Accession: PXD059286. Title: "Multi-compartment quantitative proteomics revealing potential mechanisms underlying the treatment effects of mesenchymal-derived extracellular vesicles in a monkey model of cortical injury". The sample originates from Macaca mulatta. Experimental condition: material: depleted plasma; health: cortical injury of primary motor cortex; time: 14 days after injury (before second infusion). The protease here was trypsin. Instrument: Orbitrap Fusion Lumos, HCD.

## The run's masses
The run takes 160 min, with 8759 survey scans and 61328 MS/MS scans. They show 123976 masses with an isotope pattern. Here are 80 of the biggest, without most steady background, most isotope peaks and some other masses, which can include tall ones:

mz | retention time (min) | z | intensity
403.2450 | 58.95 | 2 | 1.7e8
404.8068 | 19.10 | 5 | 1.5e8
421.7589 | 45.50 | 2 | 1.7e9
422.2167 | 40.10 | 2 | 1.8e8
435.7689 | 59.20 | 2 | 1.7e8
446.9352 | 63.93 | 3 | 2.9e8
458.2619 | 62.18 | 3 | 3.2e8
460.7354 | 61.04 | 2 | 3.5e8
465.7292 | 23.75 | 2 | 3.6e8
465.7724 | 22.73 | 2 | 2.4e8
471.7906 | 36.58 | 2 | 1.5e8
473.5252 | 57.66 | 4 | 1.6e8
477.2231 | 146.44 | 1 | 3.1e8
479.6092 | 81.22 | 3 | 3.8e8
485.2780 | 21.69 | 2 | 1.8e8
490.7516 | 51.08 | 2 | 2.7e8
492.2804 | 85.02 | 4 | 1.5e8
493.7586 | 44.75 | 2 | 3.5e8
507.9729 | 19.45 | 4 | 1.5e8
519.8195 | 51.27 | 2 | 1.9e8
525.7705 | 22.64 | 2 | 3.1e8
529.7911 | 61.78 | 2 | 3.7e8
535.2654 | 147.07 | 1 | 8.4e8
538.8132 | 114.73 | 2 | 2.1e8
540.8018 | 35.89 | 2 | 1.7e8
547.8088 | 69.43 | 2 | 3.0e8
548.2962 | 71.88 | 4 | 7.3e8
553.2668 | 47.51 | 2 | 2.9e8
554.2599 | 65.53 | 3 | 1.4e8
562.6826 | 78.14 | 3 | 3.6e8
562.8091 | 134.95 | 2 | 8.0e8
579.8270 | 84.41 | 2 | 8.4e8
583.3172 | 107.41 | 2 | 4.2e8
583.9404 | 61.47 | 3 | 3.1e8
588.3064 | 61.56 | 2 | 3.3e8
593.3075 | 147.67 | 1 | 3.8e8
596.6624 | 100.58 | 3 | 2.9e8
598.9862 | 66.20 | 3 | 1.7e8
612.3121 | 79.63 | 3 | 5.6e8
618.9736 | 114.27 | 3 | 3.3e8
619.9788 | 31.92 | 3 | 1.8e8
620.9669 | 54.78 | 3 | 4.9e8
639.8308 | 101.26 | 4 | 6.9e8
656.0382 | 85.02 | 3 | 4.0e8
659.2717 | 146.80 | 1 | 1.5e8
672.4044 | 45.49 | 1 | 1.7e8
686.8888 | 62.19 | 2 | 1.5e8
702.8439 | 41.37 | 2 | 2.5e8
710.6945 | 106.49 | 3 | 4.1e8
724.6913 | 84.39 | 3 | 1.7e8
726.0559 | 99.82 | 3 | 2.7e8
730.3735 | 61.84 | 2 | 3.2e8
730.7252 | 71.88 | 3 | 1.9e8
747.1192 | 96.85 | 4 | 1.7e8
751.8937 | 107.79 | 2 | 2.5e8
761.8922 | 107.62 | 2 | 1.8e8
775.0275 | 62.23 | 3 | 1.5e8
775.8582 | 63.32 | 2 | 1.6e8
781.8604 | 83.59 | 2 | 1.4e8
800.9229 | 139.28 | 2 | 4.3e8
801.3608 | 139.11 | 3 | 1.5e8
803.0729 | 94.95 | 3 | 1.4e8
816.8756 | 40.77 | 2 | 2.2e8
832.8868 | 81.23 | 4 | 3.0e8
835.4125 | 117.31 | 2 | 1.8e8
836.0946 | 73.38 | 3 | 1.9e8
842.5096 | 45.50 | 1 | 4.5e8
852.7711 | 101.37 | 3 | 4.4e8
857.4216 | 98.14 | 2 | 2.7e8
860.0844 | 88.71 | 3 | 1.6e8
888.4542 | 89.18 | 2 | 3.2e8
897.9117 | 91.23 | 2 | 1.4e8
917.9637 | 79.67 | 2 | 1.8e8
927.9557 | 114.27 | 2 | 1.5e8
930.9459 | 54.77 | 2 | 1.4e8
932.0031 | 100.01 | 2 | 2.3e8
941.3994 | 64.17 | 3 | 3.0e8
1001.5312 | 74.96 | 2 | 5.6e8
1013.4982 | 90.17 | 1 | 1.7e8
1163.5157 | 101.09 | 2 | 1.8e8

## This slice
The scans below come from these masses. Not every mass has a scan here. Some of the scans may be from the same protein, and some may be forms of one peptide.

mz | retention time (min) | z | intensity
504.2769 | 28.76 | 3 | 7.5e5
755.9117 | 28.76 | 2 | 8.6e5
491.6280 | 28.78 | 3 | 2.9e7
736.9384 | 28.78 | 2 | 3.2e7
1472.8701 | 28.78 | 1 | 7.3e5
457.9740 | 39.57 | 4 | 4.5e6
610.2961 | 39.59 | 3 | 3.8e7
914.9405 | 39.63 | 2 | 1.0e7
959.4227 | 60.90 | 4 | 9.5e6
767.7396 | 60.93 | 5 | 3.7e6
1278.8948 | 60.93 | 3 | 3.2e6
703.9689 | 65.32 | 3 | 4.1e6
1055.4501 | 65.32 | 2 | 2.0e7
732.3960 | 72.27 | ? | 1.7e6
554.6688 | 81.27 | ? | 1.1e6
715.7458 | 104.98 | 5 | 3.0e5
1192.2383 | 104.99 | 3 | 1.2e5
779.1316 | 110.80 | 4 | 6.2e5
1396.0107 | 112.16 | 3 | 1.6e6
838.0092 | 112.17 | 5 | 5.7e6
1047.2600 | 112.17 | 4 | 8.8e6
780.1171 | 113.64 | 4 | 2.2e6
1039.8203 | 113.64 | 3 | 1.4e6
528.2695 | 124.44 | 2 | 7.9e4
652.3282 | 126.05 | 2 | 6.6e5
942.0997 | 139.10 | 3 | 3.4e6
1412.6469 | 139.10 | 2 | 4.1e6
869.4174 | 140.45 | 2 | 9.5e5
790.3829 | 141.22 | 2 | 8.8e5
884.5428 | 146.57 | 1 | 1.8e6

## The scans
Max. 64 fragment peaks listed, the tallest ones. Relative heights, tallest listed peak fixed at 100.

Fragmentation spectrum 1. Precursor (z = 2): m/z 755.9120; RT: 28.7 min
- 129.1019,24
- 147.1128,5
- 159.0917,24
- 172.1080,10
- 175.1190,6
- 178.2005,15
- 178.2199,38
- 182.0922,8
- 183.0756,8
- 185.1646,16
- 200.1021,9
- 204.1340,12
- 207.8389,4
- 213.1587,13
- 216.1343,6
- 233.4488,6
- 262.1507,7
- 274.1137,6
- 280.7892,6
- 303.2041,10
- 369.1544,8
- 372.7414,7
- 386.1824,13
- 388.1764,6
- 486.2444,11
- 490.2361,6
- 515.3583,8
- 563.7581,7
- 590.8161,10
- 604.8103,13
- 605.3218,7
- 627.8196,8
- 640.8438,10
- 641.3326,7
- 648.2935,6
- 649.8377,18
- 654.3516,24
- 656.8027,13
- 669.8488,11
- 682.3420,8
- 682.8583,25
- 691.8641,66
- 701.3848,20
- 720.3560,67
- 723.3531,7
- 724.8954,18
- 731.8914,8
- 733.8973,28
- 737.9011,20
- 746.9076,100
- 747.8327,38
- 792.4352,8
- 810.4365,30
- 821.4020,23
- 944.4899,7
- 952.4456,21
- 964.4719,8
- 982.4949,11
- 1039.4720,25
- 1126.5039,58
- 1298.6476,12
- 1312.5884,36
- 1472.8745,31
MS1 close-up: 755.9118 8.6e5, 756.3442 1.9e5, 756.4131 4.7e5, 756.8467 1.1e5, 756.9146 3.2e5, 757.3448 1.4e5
Marked peaks: 129.1019 (y1-H2O), 147.1128 (y1), 185.1646 (a2), 204.1340 (y2), 213.1587 (b2), 303.2041 (y3), 515.3583 (y5), 604.8103 (b11^2), 641.3326 (y12-NH3^2), 649.8377 (y12^2), 654.3516 (b12^2), 682.3420 (y6), 682.8583 (b13^2), 701.3848 (b7), 746.9076 (parent-H2O^2), 792.4352 (y7-H2O), 810.4365 (y7), 964.4719 (y9-H2O), 982.4949 (y9), 1298.6476 (y12)
Matches:
1. LVTSKGDKELVVGK + a calcium ion in place of two protons (+37.947 Da) (site open) (prob. 90%)
From: Fibrinogen alpha chain (FGA, F6UZ60)

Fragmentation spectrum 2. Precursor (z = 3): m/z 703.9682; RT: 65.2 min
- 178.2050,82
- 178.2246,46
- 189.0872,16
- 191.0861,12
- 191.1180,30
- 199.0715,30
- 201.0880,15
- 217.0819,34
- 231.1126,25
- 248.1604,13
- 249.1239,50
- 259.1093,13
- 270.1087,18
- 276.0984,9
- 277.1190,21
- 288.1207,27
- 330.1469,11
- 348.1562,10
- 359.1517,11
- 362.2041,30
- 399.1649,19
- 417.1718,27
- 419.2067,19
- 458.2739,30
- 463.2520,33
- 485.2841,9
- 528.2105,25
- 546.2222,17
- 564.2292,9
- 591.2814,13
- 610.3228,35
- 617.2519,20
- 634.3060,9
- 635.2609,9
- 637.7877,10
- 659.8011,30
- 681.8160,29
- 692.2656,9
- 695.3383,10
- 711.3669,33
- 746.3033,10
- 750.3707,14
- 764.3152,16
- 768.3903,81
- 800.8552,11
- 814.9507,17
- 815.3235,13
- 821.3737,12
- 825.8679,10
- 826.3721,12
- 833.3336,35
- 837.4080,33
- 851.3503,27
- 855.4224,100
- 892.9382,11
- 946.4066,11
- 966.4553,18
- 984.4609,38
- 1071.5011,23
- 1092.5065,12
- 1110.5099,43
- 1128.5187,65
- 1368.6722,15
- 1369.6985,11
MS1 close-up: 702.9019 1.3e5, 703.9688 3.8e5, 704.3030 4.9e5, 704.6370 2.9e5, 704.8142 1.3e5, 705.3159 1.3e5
Marked peaks: 189.0872 (SE-CO internal), 199.0715 (SE-H2O internal), 201.0880 (EA internal), 217.0819 (SE internal), 248.1604 (y2), 249.1239 (a2), 259.1093 (b2-H2O), 270.1087 (ASE-H2O internal), 277.1190 (b2), 288.1207 (ASE internal), 330.1469 (b3-H2O), 348.1562 (b3), 362.2041 (y3), 417.1718 (b4-H2O), 419.2067 (y8-H2O^2), 463.2520 (y4), 546.2222 (b5-H2O), 564.2292 (b5), 610.3228 (y5), 617.2519 (b6-H2O), 635.2609 (b6), 711.3669 (y6), 746.3033 (b7-H2O), 750.3707 (y7-H2O), 764.3152 (b7), 768.3903 (y7), 833.3336 (b8-H2O), 837.4080 (y8-H2O), 851.3503 (b8), 855.4224 (y8), 966.4553 (y9-H2O), 984.4609 (y9), 1071.5011 (y10), 1110.5099 (y11-H2O), 1128.5187 (y11)
Matches:
1. EFASEAESMGSESGTFTNTK (prob. 99%)
From: Fibrinogen alpha chain (FGA, F6UZ60)

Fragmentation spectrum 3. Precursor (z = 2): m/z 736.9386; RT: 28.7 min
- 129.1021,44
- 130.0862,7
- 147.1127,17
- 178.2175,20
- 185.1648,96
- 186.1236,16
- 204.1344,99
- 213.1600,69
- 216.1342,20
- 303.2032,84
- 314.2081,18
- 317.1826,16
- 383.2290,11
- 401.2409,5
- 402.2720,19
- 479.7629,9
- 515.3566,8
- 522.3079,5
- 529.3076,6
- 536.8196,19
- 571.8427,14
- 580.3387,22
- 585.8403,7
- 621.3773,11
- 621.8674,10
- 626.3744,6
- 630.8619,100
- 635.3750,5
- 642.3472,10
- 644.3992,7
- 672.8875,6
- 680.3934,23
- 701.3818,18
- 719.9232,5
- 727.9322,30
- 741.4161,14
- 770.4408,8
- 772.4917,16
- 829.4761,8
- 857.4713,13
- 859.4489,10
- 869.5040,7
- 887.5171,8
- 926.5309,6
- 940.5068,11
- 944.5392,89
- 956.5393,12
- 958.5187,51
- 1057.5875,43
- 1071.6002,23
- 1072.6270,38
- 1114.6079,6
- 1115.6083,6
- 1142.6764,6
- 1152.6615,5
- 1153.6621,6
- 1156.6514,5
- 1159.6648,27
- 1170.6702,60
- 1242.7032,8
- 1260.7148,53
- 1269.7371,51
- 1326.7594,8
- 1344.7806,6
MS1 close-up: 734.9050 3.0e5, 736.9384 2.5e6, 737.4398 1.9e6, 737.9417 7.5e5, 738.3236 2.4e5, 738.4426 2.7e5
Compared with scan 1, this peptide measures about 37.95 Da lighter. The peaks in common include that scan's b2, b7, y1, y2, y3 and y5. Shifted by that mass, divided by the ion's charge: scan 1's b11^2 to 585.8403, b12^2 to 635.3750, y6 to 644.3992, y7 to 772.4917, y9 to 944.5392.
Marked peaks: 129.1021 (y1-H2O), 130.0862 (y1-NH3), 147.1127 (y1), 185.1648 (a2), 186.1236 (y2-H2O), 204.1344 (y2), 213.1600 (b2), 216.1342 (SK internal), 303.2032 (y3), 314.2081 (b3), 317.1826 (TSK internal), 383.2290 (b4-H2O), 401.2409 (b4), 402.2720 (y4), 479.7629 (b9^2), 515.3566 (y5), 536.8196 (y10^2), 580.3387 (y11^2), 585.8403 (b11^2), 626.3744 (b12-H2O^2), 630.8619 (y12^2), 635.3750 (b12^2), 644.3992 (y6), 680.3934 (y13^2), 701.3818 (b7), 727.9322 (parent-H2O^2), 772.4917 (y7), 829.4761 (b8), 869.5040 (y8-H2O), 887.5171 (y8), 926.5309 (y9-H2O), 940.5068 (b9-H2O), 944.5392 (y9), 958.5187 (b9), 1071.6002 (b10), 1072.6270 (y10), 1142.6764 (a11), 1152.6615 (b11-H2O), 1153.6621 (b11-H2O+i), 1159.6648 (y11), 1170.6702 (b11), 1242.7032 (y12-H2O), 1260.7148 (y12), 1269.7371 (b12), 1326.7594 (b13)
Matches:
1. LVTSKGDKELVVGK (prob. 99%)
From: Fibrinogen alpha chain (FGA, F6UZ60)

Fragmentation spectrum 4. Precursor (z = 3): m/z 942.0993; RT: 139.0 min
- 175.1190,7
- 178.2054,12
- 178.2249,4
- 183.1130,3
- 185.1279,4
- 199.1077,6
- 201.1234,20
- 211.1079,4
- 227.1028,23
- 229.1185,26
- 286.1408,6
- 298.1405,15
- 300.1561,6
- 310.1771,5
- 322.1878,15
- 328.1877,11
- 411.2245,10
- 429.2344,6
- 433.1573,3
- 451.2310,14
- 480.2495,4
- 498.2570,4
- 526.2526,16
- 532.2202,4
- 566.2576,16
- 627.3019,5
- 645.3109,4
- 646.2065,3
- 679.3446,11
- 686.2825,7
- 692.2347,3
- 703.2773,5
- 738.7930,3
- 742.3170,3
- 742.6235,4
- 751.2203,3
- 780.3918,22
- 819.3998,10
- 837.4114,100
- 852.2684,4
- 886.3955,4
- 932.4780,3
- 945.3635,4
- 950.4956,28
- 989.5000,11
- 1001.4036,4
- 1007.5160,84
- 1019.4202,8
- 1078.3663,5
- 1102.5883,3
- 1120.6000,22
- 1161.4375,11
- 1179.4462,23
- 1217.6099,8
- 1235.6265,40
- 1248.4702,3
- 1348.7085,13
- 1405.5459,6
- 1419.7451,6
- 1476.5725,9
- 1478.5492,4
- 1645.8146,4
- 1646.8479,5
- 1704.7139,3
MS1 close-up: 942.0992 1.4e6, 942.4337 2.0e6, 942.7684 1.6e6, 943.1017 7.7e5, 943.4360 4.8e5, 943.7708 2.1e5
Marked peaks: 175.1190 (y1), 185.1279 (AI internal), 199.1077 (PE-CO internal), 201.1234 (a2), 211.1079 (b2-H2O), 227.1028 (PE internal), 229.1185 (b2), 286.1408 (DLG internal), 298.1405 (PEA internal), 300.1561 (AID internal), 310.1771 (b3-H2O), 322.1878 (y2), 328.1877 (b3), 411.2245 (b4-H2O), 429.2344 (b4), 433.1573 (TSED internal), 451.2310 (y3), 498.2570 (b5-H2O), 526.2526 (PEAID internal), 566.2576 (y4), 627.3019 (b6-H2O), 645.3109 (b6), 679.3446 (y5), 780.3918 (y6), 819.3998 (y7-H2O), 837.4114 (y7), 932.4780 (y8-H2O), 950.4956 (y8), 989.5000 (y9-H2O), 1001.4036 (b10-H2O), 1007.5160 (y9), 1019.4202 (b10), 1102.5883 (y10-H2O), 1120.6000 (y10), 1161.4375 (b11-H2O), 1179.4462 (b11), 1217.6099 (y11-H2O), 1235.6265 (y11), 1348.7085 (y12), 1405.5459 (b13), 1419.7451 (y13), 1476.5725 (b14)
Matches:
1. EVVTSEDGSDC(cam)PEAIDLGIGTLDEFR (prob. 99%)
From: Fibrinogen alpha chain (FGA, F6UZ60)

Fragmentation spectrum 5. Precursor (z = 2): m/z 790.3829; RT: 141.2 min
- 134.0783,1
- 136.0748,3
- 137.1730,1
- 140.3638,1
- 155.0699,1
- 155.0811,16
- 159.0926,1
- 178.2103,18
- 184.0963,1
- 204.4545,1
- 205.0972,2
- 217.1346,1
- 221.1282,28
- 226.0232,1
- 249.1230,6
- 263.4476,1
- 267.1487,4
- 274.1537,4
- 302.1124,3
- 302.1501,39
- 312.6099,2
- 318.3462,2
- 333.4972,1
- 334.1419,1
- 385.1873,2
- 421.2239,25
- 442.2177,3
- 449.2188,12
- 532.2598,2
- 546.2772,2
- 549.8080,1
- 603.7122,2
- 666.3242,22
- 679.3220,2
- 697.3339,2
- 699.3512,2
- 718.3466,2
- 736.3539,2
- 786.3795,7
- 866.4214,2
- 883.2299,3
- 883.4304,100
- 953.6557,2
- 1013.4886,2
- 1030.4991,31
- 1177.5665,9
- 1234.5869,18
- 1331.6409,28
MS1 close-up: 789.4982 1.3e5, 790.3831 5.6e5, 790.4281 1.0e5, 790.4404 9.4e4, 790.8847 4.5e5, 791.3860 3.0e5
Marked peaks: 155.0811 (PG internal), 205.0972 (GF internal), 221.1282 (a2), 249.1230 (b2), 302.1501 (FPG internal), 385.1873 (b4-H2O), 442.2177 (y7^2), 449.2188 (FPGF internal), 532.2598 (b5-H2O), 666.3242 (y11^2), 679.3220 (b6-H2O), 697.3339 (b6), 699.3512 (y5), 718.3466 (PSTFRE internal), 786.3795 (y6), 883.4304 (y7), 1030.4991 (y8), 1177.5665 (y9), 1234.5869 (y10), 1331.6409 (y11)
Matches:
1. TFPGFFPSTFREF (prob. 99%)
From: Fibrinogen alpha chain (FGA, F6UZ60)

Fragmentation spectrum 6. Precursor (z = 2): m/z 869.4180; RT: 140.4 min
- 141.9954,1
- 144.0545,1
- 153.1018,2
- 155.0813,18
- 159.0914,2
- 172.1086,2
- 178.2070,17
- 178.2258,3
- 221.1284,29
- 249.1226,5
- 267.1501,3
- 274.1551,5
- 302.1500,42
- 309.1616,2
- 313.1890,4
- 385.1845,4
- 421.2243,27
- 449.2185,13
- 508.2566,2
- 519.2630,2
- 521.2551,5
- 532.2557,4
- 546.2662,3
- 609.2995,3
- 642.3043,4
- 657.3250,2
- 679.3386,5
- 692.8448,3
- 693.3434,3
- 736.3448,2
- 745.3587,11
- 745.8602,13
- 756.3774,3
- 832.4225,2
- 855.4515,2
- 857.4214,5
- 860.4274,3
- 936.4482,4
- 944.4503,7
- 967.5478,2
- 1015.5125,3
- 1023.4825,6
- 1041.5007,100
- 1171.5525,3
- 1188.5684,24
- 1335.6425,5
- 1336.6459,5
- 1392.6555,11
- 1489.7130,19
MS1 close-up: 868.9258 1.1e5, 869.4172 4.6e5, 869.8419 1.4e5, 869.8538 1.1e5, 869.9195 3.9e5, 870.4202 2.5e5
Compared with scan 5, the neutral mass is about 158.07 Da heavier. Recurring here: that scan's b2. Moved by the same mass, divided by the ion's charge: scan 5's y5 to 857.4214 (y7 here), y6 to 944.4503 (y8 here), y7 to 1041.5007 (y9 here), y7^2 to 521.2551 (y9^2 here), y8 to 1188.5684 (y10 here).
Marked peaks: 155.0813 (PG internal), 221.1284 (a2), 249.1226 (b2), 302.1500 (FPG internal), 385.1845 (b4-H2O), 449.2185 (FPGF internal), 521.2551 (y9^2), 532.2557 (b5-H2O), 609.2995 (y5), 736.3448 (y13-H2O^2), 745.3587 (y13^2), 745.8602 (y13^2+i), 756.3774 (y6), 857.4214 (y7), 944.4503 (y8), 1023.4825 (y9-H2O), 1041.5007 (y9), 1171.5525 (y10-NH3), 1188.5684 (y10), 1335.6425 (y11), 1336.6459 (y11+i), 1392.6555 (y12), 1489.7130 (y13)
Matches:
1. TFPGFFPSTFREFAS (prob. 99%)
From: Fibrinogen alpha chain (FGA, F6UZ60)

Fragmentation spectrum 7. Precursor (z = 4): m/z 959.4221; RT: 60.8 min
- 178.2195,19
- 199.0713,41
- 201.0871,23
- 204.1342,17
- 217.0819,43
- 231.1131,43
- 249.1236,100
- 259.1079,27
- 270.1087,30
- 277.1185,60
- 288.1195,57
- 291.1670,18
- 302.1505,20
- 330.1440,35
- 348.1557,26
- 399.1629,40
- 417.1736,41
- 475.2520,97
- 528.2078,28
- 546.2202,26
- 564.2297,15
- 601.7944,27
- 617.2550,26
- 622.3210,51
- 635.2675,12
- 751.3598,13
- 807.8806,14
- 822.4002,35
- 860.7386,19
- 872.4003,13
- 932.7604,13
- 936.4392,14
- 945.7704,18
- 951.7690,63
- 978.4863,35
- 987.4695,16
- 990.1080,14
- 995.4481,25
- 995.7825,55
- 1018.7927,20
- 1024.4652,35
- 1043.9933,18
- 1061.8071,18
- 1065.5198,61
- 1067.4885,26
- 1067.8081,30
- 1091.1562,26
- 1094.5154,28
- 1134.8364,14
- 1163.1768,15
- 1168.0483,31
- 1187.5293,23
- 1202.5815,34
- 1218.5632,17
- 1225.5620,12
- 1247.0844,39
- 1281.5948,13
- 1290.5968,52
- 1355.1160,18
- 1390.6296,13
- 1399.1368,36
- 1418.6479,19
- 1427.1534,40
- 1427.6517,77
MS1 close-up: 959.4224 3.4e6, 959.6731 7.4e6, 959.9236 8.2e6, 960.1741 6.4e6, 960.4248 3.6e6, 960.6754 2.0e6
Relative to scan 2, this peptide measures about 1724.78 Da heavier. Shared peaks include scan 2's b2, b3, b5 and b6.
Marked peaks: 199.0713 (SE-H2O internal), 201.0871 (EA internal), 204.1342 (y2), 217.0819 (SE internal), 249.1236 (a2), 259.1079 (b2-H2O), 270.1087 (ASE-H2O internal), 277.1185 (b2), 288.1195 (ASE internal), 291.1670 (y3), 330.1440 (b3-H2O), 348.1557 (b3), 417.1736 (b4-H2O), 475.2520 (y5), 546.2202 (b5-H2O), 564.2297 (b5), 601.7944 (y12^2), 617.2550 (b6-H2O), 622.3210 (y6), 635.2675 (b6), 751.3598 (y7), 807.8806 (y16^2), 822.4002 (y8), 860.7386 (y25^3), 872.4003 (y17^2), 932.7604 (y27^3), 936.4392 (y18^2), 951.7690 (y28^3), 978.4863 (y10), 995.4481 (y29^3), 995.7825 (y29^3+i), 1024.4652 (y30^3), 1043.9933 (y20^2), 1065.5198 (y11), 1091.1562 (y32^3), 1094.5154 (y21^2), 1163.1768 (y34^3), 1168.0483 (y22^2), 1202.5815 (y12), 1218.5632 (y23^2), 1247.0844 (y24^2), 1281.5948 (y25-H2O^2), 1290.5968 (y25^2), 1355.1160 (y26^2), 1418.6479 (y28-NH3^2), 1427.1534 (y28^2), 1427.6517 (y28^2+i)
Matches:
1. EFASEAESMGSESGTFTNTKETSSHHSGVAEFPSSGK (prob. 99%)
From: Fibrinogen alpha chain (FGA, F6UZ60)

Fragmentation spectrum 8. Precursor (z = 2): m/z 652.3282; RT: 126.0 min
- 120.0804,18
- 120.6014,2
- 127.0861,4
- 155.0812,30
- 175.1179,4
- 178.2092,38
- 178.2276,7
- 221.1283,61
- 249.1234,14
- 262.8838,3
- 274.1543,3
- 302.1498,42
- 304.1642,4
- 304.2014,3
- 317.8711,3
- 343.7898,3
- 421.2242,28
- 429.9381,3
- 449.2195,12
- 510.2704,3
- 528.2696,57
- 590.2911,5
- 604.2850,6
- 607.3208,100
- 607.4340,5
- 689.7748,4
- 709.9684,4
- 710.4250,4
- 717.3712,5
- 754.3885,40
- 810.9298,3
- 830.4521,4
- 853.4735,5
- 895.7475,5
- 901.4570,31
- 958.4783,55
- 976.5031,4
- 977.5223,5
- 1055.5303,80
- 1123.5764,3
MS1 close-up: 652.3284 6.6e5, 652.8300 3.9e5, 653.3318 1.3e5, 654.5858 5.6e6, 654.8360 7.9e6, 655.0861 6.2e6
Against scan 5, this peptide measures about 276.11 Da lighter. The peaks in common include that scan's b2. Moved by the same mass, divided by the ion's charge: that scan's y6 to 510.2704 (y4 here), y7 to 607.3208 (y5 here), y7^2 to 304.1642 (y5^2 here), y8 to 754.3885 (y6 here), y9 to 901.4570 (y7 here).
Marked peaks: 120.0804 (immonium F), 127.0861 (PG-CO internal), 155.0812 (PG internal), 175.1179 (y1), 221.1283 (a2), 249.1234 (b2), 302.1498 (FPG internal), 304.1642 (y5^2), 449.2195 (FPGF internal), 510.2704 (y4), 528.2696 (y9^2), 590.2911 (y5-NH3), 607.3208 (y5), 754.3885 (y6), 901.4570 (y7), 958.4783 (y8), 1055.5303 (y9)
Matches:
1. TFPGFFPSTFR (prob. 99%)
From: Fibrinogen alpha chain (FGA, F6UZ60)

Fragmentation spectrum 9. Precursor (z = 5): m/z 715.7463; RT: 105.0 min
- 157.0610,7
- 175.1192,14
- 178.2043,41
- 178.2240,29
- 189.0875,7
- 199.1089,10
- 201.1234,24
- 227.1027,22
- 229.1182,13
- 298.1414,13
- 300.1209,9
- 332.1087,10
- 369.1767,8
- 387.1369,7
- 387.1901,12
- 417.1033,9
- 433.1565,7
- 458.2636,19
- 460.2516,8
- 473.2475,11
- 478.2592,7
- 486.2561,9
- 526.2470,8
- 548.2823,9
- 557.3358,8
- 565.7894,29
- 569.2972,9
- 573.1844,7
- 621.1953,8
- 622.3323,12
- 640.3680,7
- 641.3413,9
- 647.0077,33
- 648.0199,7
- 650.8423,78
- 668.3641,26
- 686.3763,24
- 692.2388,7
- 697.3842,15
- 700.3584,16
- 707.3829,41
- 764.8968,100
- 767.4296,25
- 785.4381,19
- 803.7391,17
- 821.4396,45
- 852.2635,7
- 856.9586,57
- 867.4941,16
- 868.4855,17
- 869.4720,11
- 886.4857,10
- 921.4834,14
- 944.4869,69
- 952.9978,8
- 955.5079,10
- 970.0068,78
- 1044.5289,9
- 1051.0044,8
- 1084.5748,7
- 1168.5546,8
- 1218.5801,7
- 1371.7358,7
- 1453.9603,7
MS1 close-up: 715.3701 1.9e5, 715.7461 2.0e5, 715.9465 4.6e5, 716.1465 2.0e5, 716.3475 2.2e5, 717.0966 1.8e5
Marked peaks: 175.1192 (y1), 189.0875 (TS internal), 199.1089 (PE-CO internal), 201.1234 (a2), 227.1027 (PE internal), 229.1182 (b2), 298.1414 (PEA internal), 332.1087 (SED internal), 387.1369 (C(cam)PE internal), 387.1901 (GTLD internal), 433.1565 (TSED internal), 458.2636 (b4), 478.2592 (b9-H2O^2), 565.7894 (y9^2), 569.2972 (b5-H2O), 622.3323 (y10^2), 647.0077 (y17^3), 650.8423 (y11^2), 668.3641 (b6-H2O), 686.3763 (b6), 700.3584 (y18^3), 707.3829 (y12^2), 764.8968 (y13^2), 767.4296 (b7-H2O), 785.4381 (b7), 821.4396 (y14^2), 856.9586 (y15^2), 868.4855 (b8-H2O), 869.4720 (b8-NH3), 886.4857 (b8), 921.4834 (y16^2), 955.5079 (b9-H2O), 970.0068 (y17^2)
Matches:
1. EVTKEVVTSEDGSDC(cam)PEAIDLGIGTLDEFRHR (prob. 99%)
From: Fibrinogen alpha chain (FGA, F6UZ60)

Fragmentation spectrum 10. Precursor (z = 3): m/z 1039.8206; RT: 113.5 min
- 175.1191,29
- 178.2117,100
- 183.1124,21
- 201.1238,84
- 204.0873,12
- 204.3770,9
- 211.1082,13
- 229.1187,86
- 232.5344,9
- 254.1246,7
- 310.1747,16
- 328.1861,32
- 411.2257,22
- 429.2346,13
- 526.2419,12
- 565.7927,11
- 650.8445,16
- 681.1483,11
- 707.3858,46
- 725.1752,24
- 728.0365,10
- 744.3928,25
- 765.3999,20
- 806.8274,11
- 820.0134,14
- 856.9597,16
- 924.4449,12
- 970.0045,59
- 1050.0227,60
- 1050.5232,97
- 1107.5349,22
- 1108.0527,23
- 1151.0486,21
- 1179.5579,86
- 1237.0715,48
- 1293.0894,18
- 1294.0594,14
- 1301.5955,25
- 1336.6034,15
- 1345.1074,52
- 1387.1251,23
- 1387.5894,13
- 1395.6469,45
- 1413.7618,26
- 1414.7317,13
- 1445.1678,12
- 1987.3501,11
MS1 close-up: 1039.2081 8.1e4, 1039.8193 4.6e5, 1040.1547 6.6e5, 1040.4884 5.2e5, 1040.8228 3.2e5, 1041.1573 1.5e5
Against scan 4, the neutral mass is about 293.16 Da heavier. Shared peaks include that scan's b2, b3, b4 and y1. Moved by the same mass: scan 4's y3 to 744.3928 (y5 here), y10 to 1413.7618 (y12 here).
Marked peaks: 175.1191 (y1), 201.1238 (a2), 211.1082 (b2-H2O), 229.1187 (b2), 310.1747 (b3-H2O), 328.1861 (b3), 411.2257 (b4-H2O), 429.2346 (b4), 565.7927 (y9^2), 650.8445 (y11^2), 707.3858 (y12^2), 744.3928 (y5), 856.9597 (y15^2), 970.0045 (y17^2), 1050.0227 (y18^2), 1050.5232 (y18^2+i), 1107.5349 (y19^2), 1151.0486 (y20^2), 1179.5579 (y21^2), 1237.0715 (y22^2), 1293.0894 (y23-NH3^2), 1301.5955 (y23^2), 1336.6034 (y24-NH3^2), 1345.1074 (y24^2), 1387.1251 (y25-NH3^2), 1395.6469 (y25^2), 1413.7618 (y12), 1445.1678 (y26^2)
Matches:
1. EVVTSEDGSDC(cam)PEAIDLGIGTLDEFRHR (prob. 99%)
From: Fibrinogen alpha chain (FGA, F6UZ60)

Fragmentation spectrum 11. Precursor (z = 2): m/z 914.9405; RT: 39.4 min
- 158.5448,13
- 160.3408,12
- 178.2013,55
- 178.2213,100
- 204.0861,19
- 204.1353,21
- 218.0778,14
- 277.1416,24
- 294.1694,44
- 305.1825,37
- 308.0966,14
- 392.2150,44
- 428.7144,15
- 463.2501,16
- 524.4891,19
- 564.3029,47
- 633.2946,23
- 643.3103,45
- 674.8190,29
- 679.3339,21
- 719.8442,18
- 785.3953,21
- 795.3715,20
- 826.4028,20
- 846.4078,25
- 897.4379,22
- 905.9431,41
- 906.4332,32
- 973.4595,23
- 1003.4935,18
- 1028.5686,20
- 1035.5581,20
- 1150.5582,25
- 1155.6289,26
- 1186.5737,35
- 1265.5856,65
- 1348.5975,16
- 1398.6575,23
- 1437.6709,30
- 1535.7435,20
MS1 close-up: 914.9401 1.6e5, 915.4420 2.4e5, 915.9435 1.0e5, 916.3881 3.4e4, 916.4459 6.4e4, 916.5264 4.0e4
Marked peaks: 204.1353 (y2), 277.1416 (b2-NH3), 294.1694 (b2), 305.1825 (y3), 392.2150 (y4), 428.7144 (b8^2), 463.2501 (y5), 564.3029 (y6), 633.2946 (b11^2), 643.3103 (b5), 674.8190 (b12-H2O^2), 679.3339 (y7), 785.3953 (b7), 826.4028 (y8), 846.4078 (y16^2), 905.9431 (parent-H2O^2), 906.4332 (parent-NH3^2), 973.4595 (y9), 1003.4935 (b9), 1150.5582 (b10), 1186.5737 (y12), 1265.5856 (b11), 1348.5975 (b12-H2O), 1398.6575 (y14), 1437.6709 (b13)
Matches:
1. HRHPDAAAFFDTASTGK (prob. 99%)
From: Fibrinogen alpha chain (FGA, F6UZ60)

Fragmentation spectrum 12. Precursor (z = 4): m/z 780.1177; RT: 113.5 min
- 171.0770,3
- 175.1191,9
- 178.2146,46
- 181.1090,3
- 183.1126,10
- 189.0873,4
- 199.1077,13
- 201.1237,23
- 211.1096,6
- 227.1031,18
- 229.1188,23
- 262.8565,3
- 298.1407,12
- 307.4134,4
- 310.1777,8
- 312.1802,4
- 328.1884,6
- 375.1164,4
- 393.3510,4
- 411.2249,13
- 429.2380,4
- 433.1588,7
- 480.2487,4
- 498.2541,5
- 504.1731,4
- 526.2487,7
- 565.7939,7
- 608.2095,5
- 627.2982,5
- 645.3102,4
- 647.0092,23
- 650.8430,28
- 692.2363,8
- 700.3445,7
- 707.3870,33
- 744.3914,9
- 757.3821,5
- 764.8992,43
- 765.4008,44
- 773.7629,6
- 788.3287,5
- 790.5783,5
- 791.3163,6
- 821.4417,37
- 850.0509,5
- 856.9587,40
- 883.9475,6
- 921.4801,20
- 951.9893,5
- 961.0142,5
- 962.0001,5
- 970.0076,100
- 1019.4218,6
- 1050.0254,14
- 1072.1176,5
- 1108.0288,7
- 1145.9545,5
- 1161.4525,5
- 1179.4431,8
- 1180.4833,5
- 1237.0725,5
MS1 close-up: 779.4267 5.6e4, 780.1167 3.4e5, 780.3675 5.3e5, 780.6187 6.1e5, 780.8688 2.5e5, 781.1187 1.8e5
The same neutral mass as scan 10, in a different charge state and at about the same time. Shared peaks include that scan's y5, y9^2, y11^2, y12^2, y15^2, y17^2, y18^2 and y22^2.
Marked peaks: 171.0770 (TS-H2O internal), 175.1191 (y1), 189.0873 (TS internal), 199.1077 (PE-CO internal), 201.1237 (a2), 211.1096 (b2-H2O), 227.1031 (PE internal), 229.1188 (b2), 298.1407 (PEA internal), 310.1777 (b3-H2O), 312.1802 (y2), 328.1884 (b3), 375.1164 (DGSD internal), 411.2249 (b4-H2O), 429.2380 (b4), 433.1588 (TSED internal), 498.2541 (b5-H2O), 526.2487 (PEAID internal), 565.7939 (y9^2), 627.2982 (b6-H2O), 645.3102 (b6), 647.0092 (y17^3), 650.8430 (y11^2), 700.3445 (y18^3), 707.3870 (y12^2), 744.3914 (y5), 764.8992 (y13^2), 765.4008 (y13^2+i), 821.4417 (y14^2), 856.9587 (y15^2), 921.4801 (y16^2), 961.0142 (y17-H2O^2), 970.0076 (y17^2), 1019.4218 (b10), 1050.0254 (y18^2), 1161.4525 (b11-H2O), 1179.4431 (b11), 1237.0725 (y22^2)
Matches:
1. EVVTSEDGSDC(cam)PEAIDLGIGTLDEFRHR (prob. 99%)
From: Fibrinogen alpha chain (FGA, F6UZ60)

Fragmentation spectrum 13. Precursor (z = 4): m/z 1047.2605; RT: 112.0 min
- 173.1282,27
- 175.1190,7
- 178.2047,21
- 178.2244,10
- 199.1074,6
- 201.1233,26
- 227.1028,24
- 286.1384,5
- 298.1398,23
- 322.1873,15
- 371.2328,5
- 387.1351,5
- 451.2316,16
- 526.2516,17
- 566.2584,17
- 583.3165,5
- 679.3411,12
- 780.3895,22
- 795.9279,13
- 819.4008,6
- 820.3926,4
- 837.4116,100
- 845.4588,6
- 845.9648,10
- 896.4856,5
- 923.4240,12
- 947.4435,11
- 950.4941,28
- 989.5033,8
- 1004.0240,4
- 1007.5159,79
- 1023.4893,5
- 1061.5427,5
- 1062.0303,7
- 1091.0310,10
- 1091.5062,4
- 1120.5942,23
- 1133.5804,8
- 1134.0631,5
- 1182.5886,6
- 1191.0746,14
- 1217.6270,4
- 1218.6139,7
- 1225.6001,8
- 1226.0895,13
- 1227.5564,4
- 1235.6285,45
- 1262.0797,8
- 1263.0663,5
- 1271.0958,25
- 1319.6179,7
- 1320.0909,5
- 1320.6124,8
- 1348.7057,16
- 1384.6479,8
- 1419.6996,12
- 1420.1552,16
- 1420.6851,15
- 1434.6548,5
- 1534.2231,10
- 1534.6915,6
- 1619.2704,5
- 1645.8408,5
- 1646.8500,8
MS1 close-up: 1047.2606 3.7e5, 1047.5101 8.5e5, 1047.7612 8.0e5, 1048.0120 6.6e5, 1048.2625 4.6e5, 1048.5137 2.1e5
Relative to scan 4, this peptide measures about 1361.74 Da heavier. Shared peaks include scan 4's y5, y6, y7, y8, y9, y10, y11 and y12.
Marked peaks: 173.1282 (a2), 175.1190 (y1), 199.1074 (PE-CO internal), 201.1233 (b2), 227.1028 (PE internal), 286.1384 (DLG internal), 298.1398 (PEA internal), 322.1873 (y2), 371.2328 (b4), 387.1351 (C(cam)PE internal), 451.2316 (y3), 526.2516 (PEAID internal), 566.2584 (y4), 679.3411 (y5), 780.3895 (y6), 795.9279 (b15^2), 819.4008 (y7-H2O), 820.3926 (y7-NH3), 837.4116 (y7), 845.4588 (b16^2), 845.9648 (b16^2+i), 950.4941 (y8), 989.5033 (y9-H2O), 1004.0240 (b19^2), 1007.5159 (y9), 1061.5427 (b20^2), 1120.5942 (y10), 1191.0746 (b23^2), 1217.6270 (b12-NH3), 1235.6285 (y11), 1262.0797 (b24-H2O^2), 1271.0958 (b24^2), 1319.6179 (b25^2), 1348.7057 (y12), 1645.8408 (y15), 1646.8500 (y15+i)
Matches:
1. TVIGPDGHKEVTKEVVTSEDGSDC(cam)PEAIDLGIGTLDEFR (prob. 99%)
From: Fibrinogen alpha chain (FGA, F6UZ60)

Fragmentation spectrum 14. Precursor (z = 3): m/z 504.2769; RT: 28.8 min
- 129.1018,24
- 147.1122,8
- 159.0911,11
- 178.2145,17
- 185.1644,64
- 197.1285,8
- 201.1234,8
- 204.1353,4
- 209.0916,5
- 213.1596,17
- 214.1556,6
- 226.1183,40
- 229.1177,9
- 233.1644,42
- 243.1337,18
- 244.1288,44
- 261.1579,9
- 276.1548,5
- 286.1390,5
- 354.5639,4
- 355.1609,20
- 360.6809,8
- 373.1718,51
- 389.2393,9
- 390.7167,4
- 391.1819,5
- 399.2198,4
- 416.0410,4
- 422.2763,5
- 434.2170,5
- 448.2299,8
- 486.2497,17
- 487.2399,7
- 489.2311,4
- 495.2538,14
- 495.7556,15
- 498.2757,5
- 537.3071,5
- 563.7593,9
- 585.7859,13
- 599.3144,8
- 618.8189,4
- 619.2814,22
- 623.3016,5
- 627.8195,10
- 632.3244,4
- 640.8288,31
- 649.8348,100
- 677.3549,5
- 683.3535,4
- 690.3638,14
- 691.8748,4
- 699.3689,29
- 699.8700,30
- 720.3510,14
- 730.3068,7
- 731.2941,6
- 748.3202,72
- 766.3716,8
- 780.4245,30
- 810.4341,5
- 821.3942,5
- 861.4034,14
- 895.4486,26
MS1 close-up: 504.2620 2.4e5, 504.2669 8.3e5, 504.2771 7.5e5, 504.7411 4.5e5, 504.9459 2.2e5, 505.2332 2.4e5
Marked peaks: 129.1018 (y1-H2O), 147.1122 (y1), 185.1644 (a2), 204.1353 (y2), 213.1596 (b2), 498.2757 (parent-H2O^3), 599.3144 (y11^2), 640.8288 (y12-H2O^2), 649.8348 (y12^2), 690.3638 (y13-H2O^2), 699.3689 (y13^2), 699.8700 (y13^2+i), 810.4341 (y7)
Matches:
1. LVTSKGDKELVVGK and a calcium ion in place of two protons (+37.947 Da), position not fixed by the fragments (prob. 40%)
From: Fibrinogen alpha chain (FGA, F6UZ60), if the peptide is right

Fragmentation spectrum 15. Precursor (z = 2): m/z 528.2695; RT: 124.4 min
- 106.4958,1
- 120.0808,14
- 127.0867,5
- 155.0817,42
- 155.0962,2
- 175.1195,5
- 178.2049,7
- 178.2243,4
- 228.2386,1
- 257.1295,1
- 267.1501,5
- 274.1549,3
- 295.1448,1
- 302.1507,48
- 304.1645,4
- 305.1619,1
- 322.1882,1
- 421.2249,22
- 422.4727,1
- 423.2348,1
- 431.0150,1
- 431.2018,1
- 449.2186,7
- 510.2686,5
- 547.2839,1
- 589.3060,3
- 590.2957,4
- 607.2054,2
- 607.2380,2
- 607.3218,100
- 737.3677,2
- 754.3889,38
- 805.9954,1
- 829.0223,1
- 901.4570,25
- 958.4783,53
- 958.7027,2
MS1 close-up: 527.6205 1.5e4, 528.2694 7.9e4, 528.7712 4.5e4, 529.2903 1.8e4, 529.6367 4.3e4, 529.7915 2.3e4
Relative to scan 8, the neutral mass is about 248.12 Da lighter. The peaks in common include scan 8's y1, y4, y5, y5^2, y6, y7 and y8.
Marked peaks: 120.0808 (immonium F), 127.0867 (a2), 155.0817 (b2), 175.1195 (y1), 267.1501 (FF-CO internal), 274.1549 (a3), 295.1448 (FF internal), 302.1507 (b3), 304.1645 (y5^2), 305.1619 (y2-NH3), 322.1882 (y2), 421.2249 (a4), 423.2348 (y3), 449.2186 (b4), 510.2686 (y4), 589.3060 (y5-H2O), 590.2957 (y5-NH3), 607.3218 (y5), 737.3677 (y6-NH3), 754.3889 (y6), 901.4570 (y7), 958.4783 (y8)
Matches:
1. PGFFPSTFR (prob. 99%)
From: Fibrinogen alpha chain (FGA, F6UZ60)

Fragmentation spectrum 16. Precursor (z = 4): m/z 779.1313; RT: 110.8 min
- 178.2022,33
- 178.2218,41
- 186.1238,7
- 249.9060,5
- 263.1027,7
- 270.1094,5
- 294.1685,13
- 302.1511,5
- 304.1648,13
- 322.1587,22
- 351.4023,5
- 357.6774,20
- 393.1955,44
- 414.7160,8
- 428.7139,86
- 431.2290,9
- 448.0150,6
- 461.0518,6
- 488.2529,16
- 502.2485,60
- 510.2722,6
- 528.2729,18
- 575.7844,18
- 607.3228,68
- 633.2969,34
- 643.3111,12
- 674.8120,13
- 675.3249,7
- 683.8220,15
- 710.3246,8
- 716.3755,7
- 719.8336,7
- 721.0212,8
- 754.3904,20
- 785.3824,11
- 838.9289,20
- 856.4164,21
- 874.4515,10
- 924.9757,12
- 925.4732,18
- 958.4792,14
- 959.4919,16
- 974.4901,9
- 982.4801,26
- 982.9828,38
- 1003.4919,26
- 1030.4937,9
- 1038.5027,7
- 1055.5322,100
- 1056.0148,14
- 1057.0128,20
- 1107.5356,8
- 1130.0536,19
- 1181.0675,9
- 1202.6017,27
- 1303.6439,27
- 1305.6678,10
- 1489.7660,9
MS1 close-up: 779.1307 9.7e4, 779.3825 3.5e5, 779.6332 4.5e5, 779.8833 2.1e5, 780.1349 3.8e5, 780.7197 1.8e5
Relative to scan 11, the neutral mass is about 1284.63 Da heavier. Recurring here: scan 11's b2, b5, b7, b8^2, b9 and b11^2.
Marked peaks: 186.1238 (GK internal), 263.1027 (FD internal), 294.1685 (b2), 302.1511 (FPG internal), 304.1648 (y5^2), 322.1587 (b5^2), 357.6774 (b6^2), 393.1955 (b7^2), 428.7139 (b8^2), 431.2290 (b3), 502.2485 (b9^2), 510.2722 (y4), 528.2729 (b4), 575.7844 (b10^2), 607.3228 (y5), 633.2969 (b11^2), 643.3111 (b5), 674.8120 (b12-H2O^2), 683.8220 (b12^2), 710.3246 (b13-H2O^2), 716.3755 (y12^2), 754.3904 (y6), 785.3824 (b7), 838.9289 (y15^2), 856.4164 (b8), 874.4515 (y16^2), 924.9757 (y17^2), 925.4732 (y17^2+i), 958.4792 (y8), 982.4801 (y18^2), 982.9828 (y18^2+i), 1003.4919 (b9), 1038.5027 (y9-NH3), 1055.5322 (y9), 1056.0148 (y19^2), 1202.6017 (y10), 1303.6439 (y11)
Matches:
1. HRHPDAAAFFDTASTGKTFPGFFPSTFR (prob. 99%)
From: Fibrinogen alpha chain (FGA, F6UZ60)

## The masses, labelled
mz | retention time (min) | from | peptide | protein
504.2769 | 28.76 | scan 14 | LVTSKGDKELVVGK, carrying a calcium ion in place of two protons (+37.947 Da) at an undetermined site (only a guess) | FGA, if the peptide is right
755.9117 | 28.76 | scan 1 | LVTSKGDKELVVGK + a calcium ion in place of two protons (+37.947 Da) (site open) | FGA
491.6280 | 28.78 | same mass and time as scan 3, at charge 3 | LVTSKGDKELVVGK | FGA
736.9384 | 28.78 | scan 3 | LVTSKGDKELVVGK | FGA
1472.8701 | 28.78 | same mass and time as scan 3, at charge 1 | LVTSKGDKELVVGK | FGA
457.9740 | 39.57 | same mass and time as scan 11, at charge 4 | HRHPDAAAFFDTASTGK | FGA
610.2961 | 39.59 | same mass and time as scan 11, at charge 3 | HRHPDAAAFFDTASTGK | FGA
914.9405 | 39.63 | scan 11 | HRHPDAAAFFDTASTGK | FGA
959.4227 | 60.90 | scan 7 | EFASEAESMGSESGTFTNTKETSSHHSGVAEFPSSGK | FGA
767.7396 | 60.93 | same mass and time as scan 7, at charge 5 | EFASEAESMGSESGTFTNTKETSSHHSGVAEFPSSGK | FGA
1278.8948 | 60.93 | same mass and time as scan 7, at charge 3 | EFASEAESMGSESGTFTNTKETSSHHSGVAEFPSSGK | FGA
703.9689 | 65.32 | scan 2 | EFASEAESMGSESGTFTNTK | FGA
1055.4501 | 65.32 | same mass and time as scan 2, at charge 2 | EFASEAESMGSESGTFTNTK | FGA
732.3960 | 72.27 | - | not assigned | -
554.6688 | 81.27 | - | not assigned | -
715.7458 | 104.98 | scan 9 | EVTKEVVTSEDGSDC(cam)PEAIDLGIGTLDEFRHR | FGA
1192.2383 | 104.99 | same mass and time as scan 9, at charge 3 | EVTKEVVTSEDGSDC(cam)PEAIDLGIGTLDEFRHR | FGA
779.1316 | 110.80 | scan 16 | HRHPDAAAFFDTASTGKTFPGFFPSTFR | FGA
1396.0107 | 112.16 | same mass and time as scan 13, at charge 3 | TVIGPDGHKEVTKEVVTSEDGSDC(cam)PEAIDLGIGTLDEFR | FGA
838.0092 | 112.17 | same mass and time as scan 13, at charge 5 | TVIGPDGHKEVTKEVVTSEDGSDC(cam)PEAIDLGIGTLDEFR | FGA
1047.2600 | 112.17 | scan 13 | TVIGPDGHKEVTKEVVTSEDGSDC(cam)PEAIDLGIGTLDEFR | FGA
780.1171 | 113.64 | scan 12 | EVVTSEDGSDC(cam)PEAIDLGIGTLDEFRHR | FGA
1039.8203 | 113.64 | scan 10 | EVVTSEDGSDC(cam)PEAIDLGIGTLDEFRHR | FGA
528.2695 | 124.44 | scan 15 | PGFFPSTFR | FGA
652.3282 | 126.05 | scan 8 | TFPGFFPSTFR | FGA
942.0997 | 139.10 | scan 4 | EVVTSEDGSDC(cam)PEAIDLGIGTLDEFR | FGA
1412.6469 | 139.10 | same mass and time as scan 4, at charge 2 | EVVTSEDGSDC(cam)PEAIDLGIGTLDEFR | FGA
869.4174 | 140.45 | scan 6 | TFPGFFPSTFREFAS | FGA
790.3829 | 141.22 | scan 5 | TFPGFFPSTFREF | FGA
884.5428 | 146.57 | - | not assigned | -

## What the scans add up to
- Scans 1, 2, 3, 4, 5, 6, 7, 8, 9, 10, 11, 12, 13, 15 and 16: 13 peptides of Fibrinogen alpha chain (FGA, F6UZ60). These scans cover residues 499-512 and 534-637 of its 928 residues. Scan 14 may belong here too.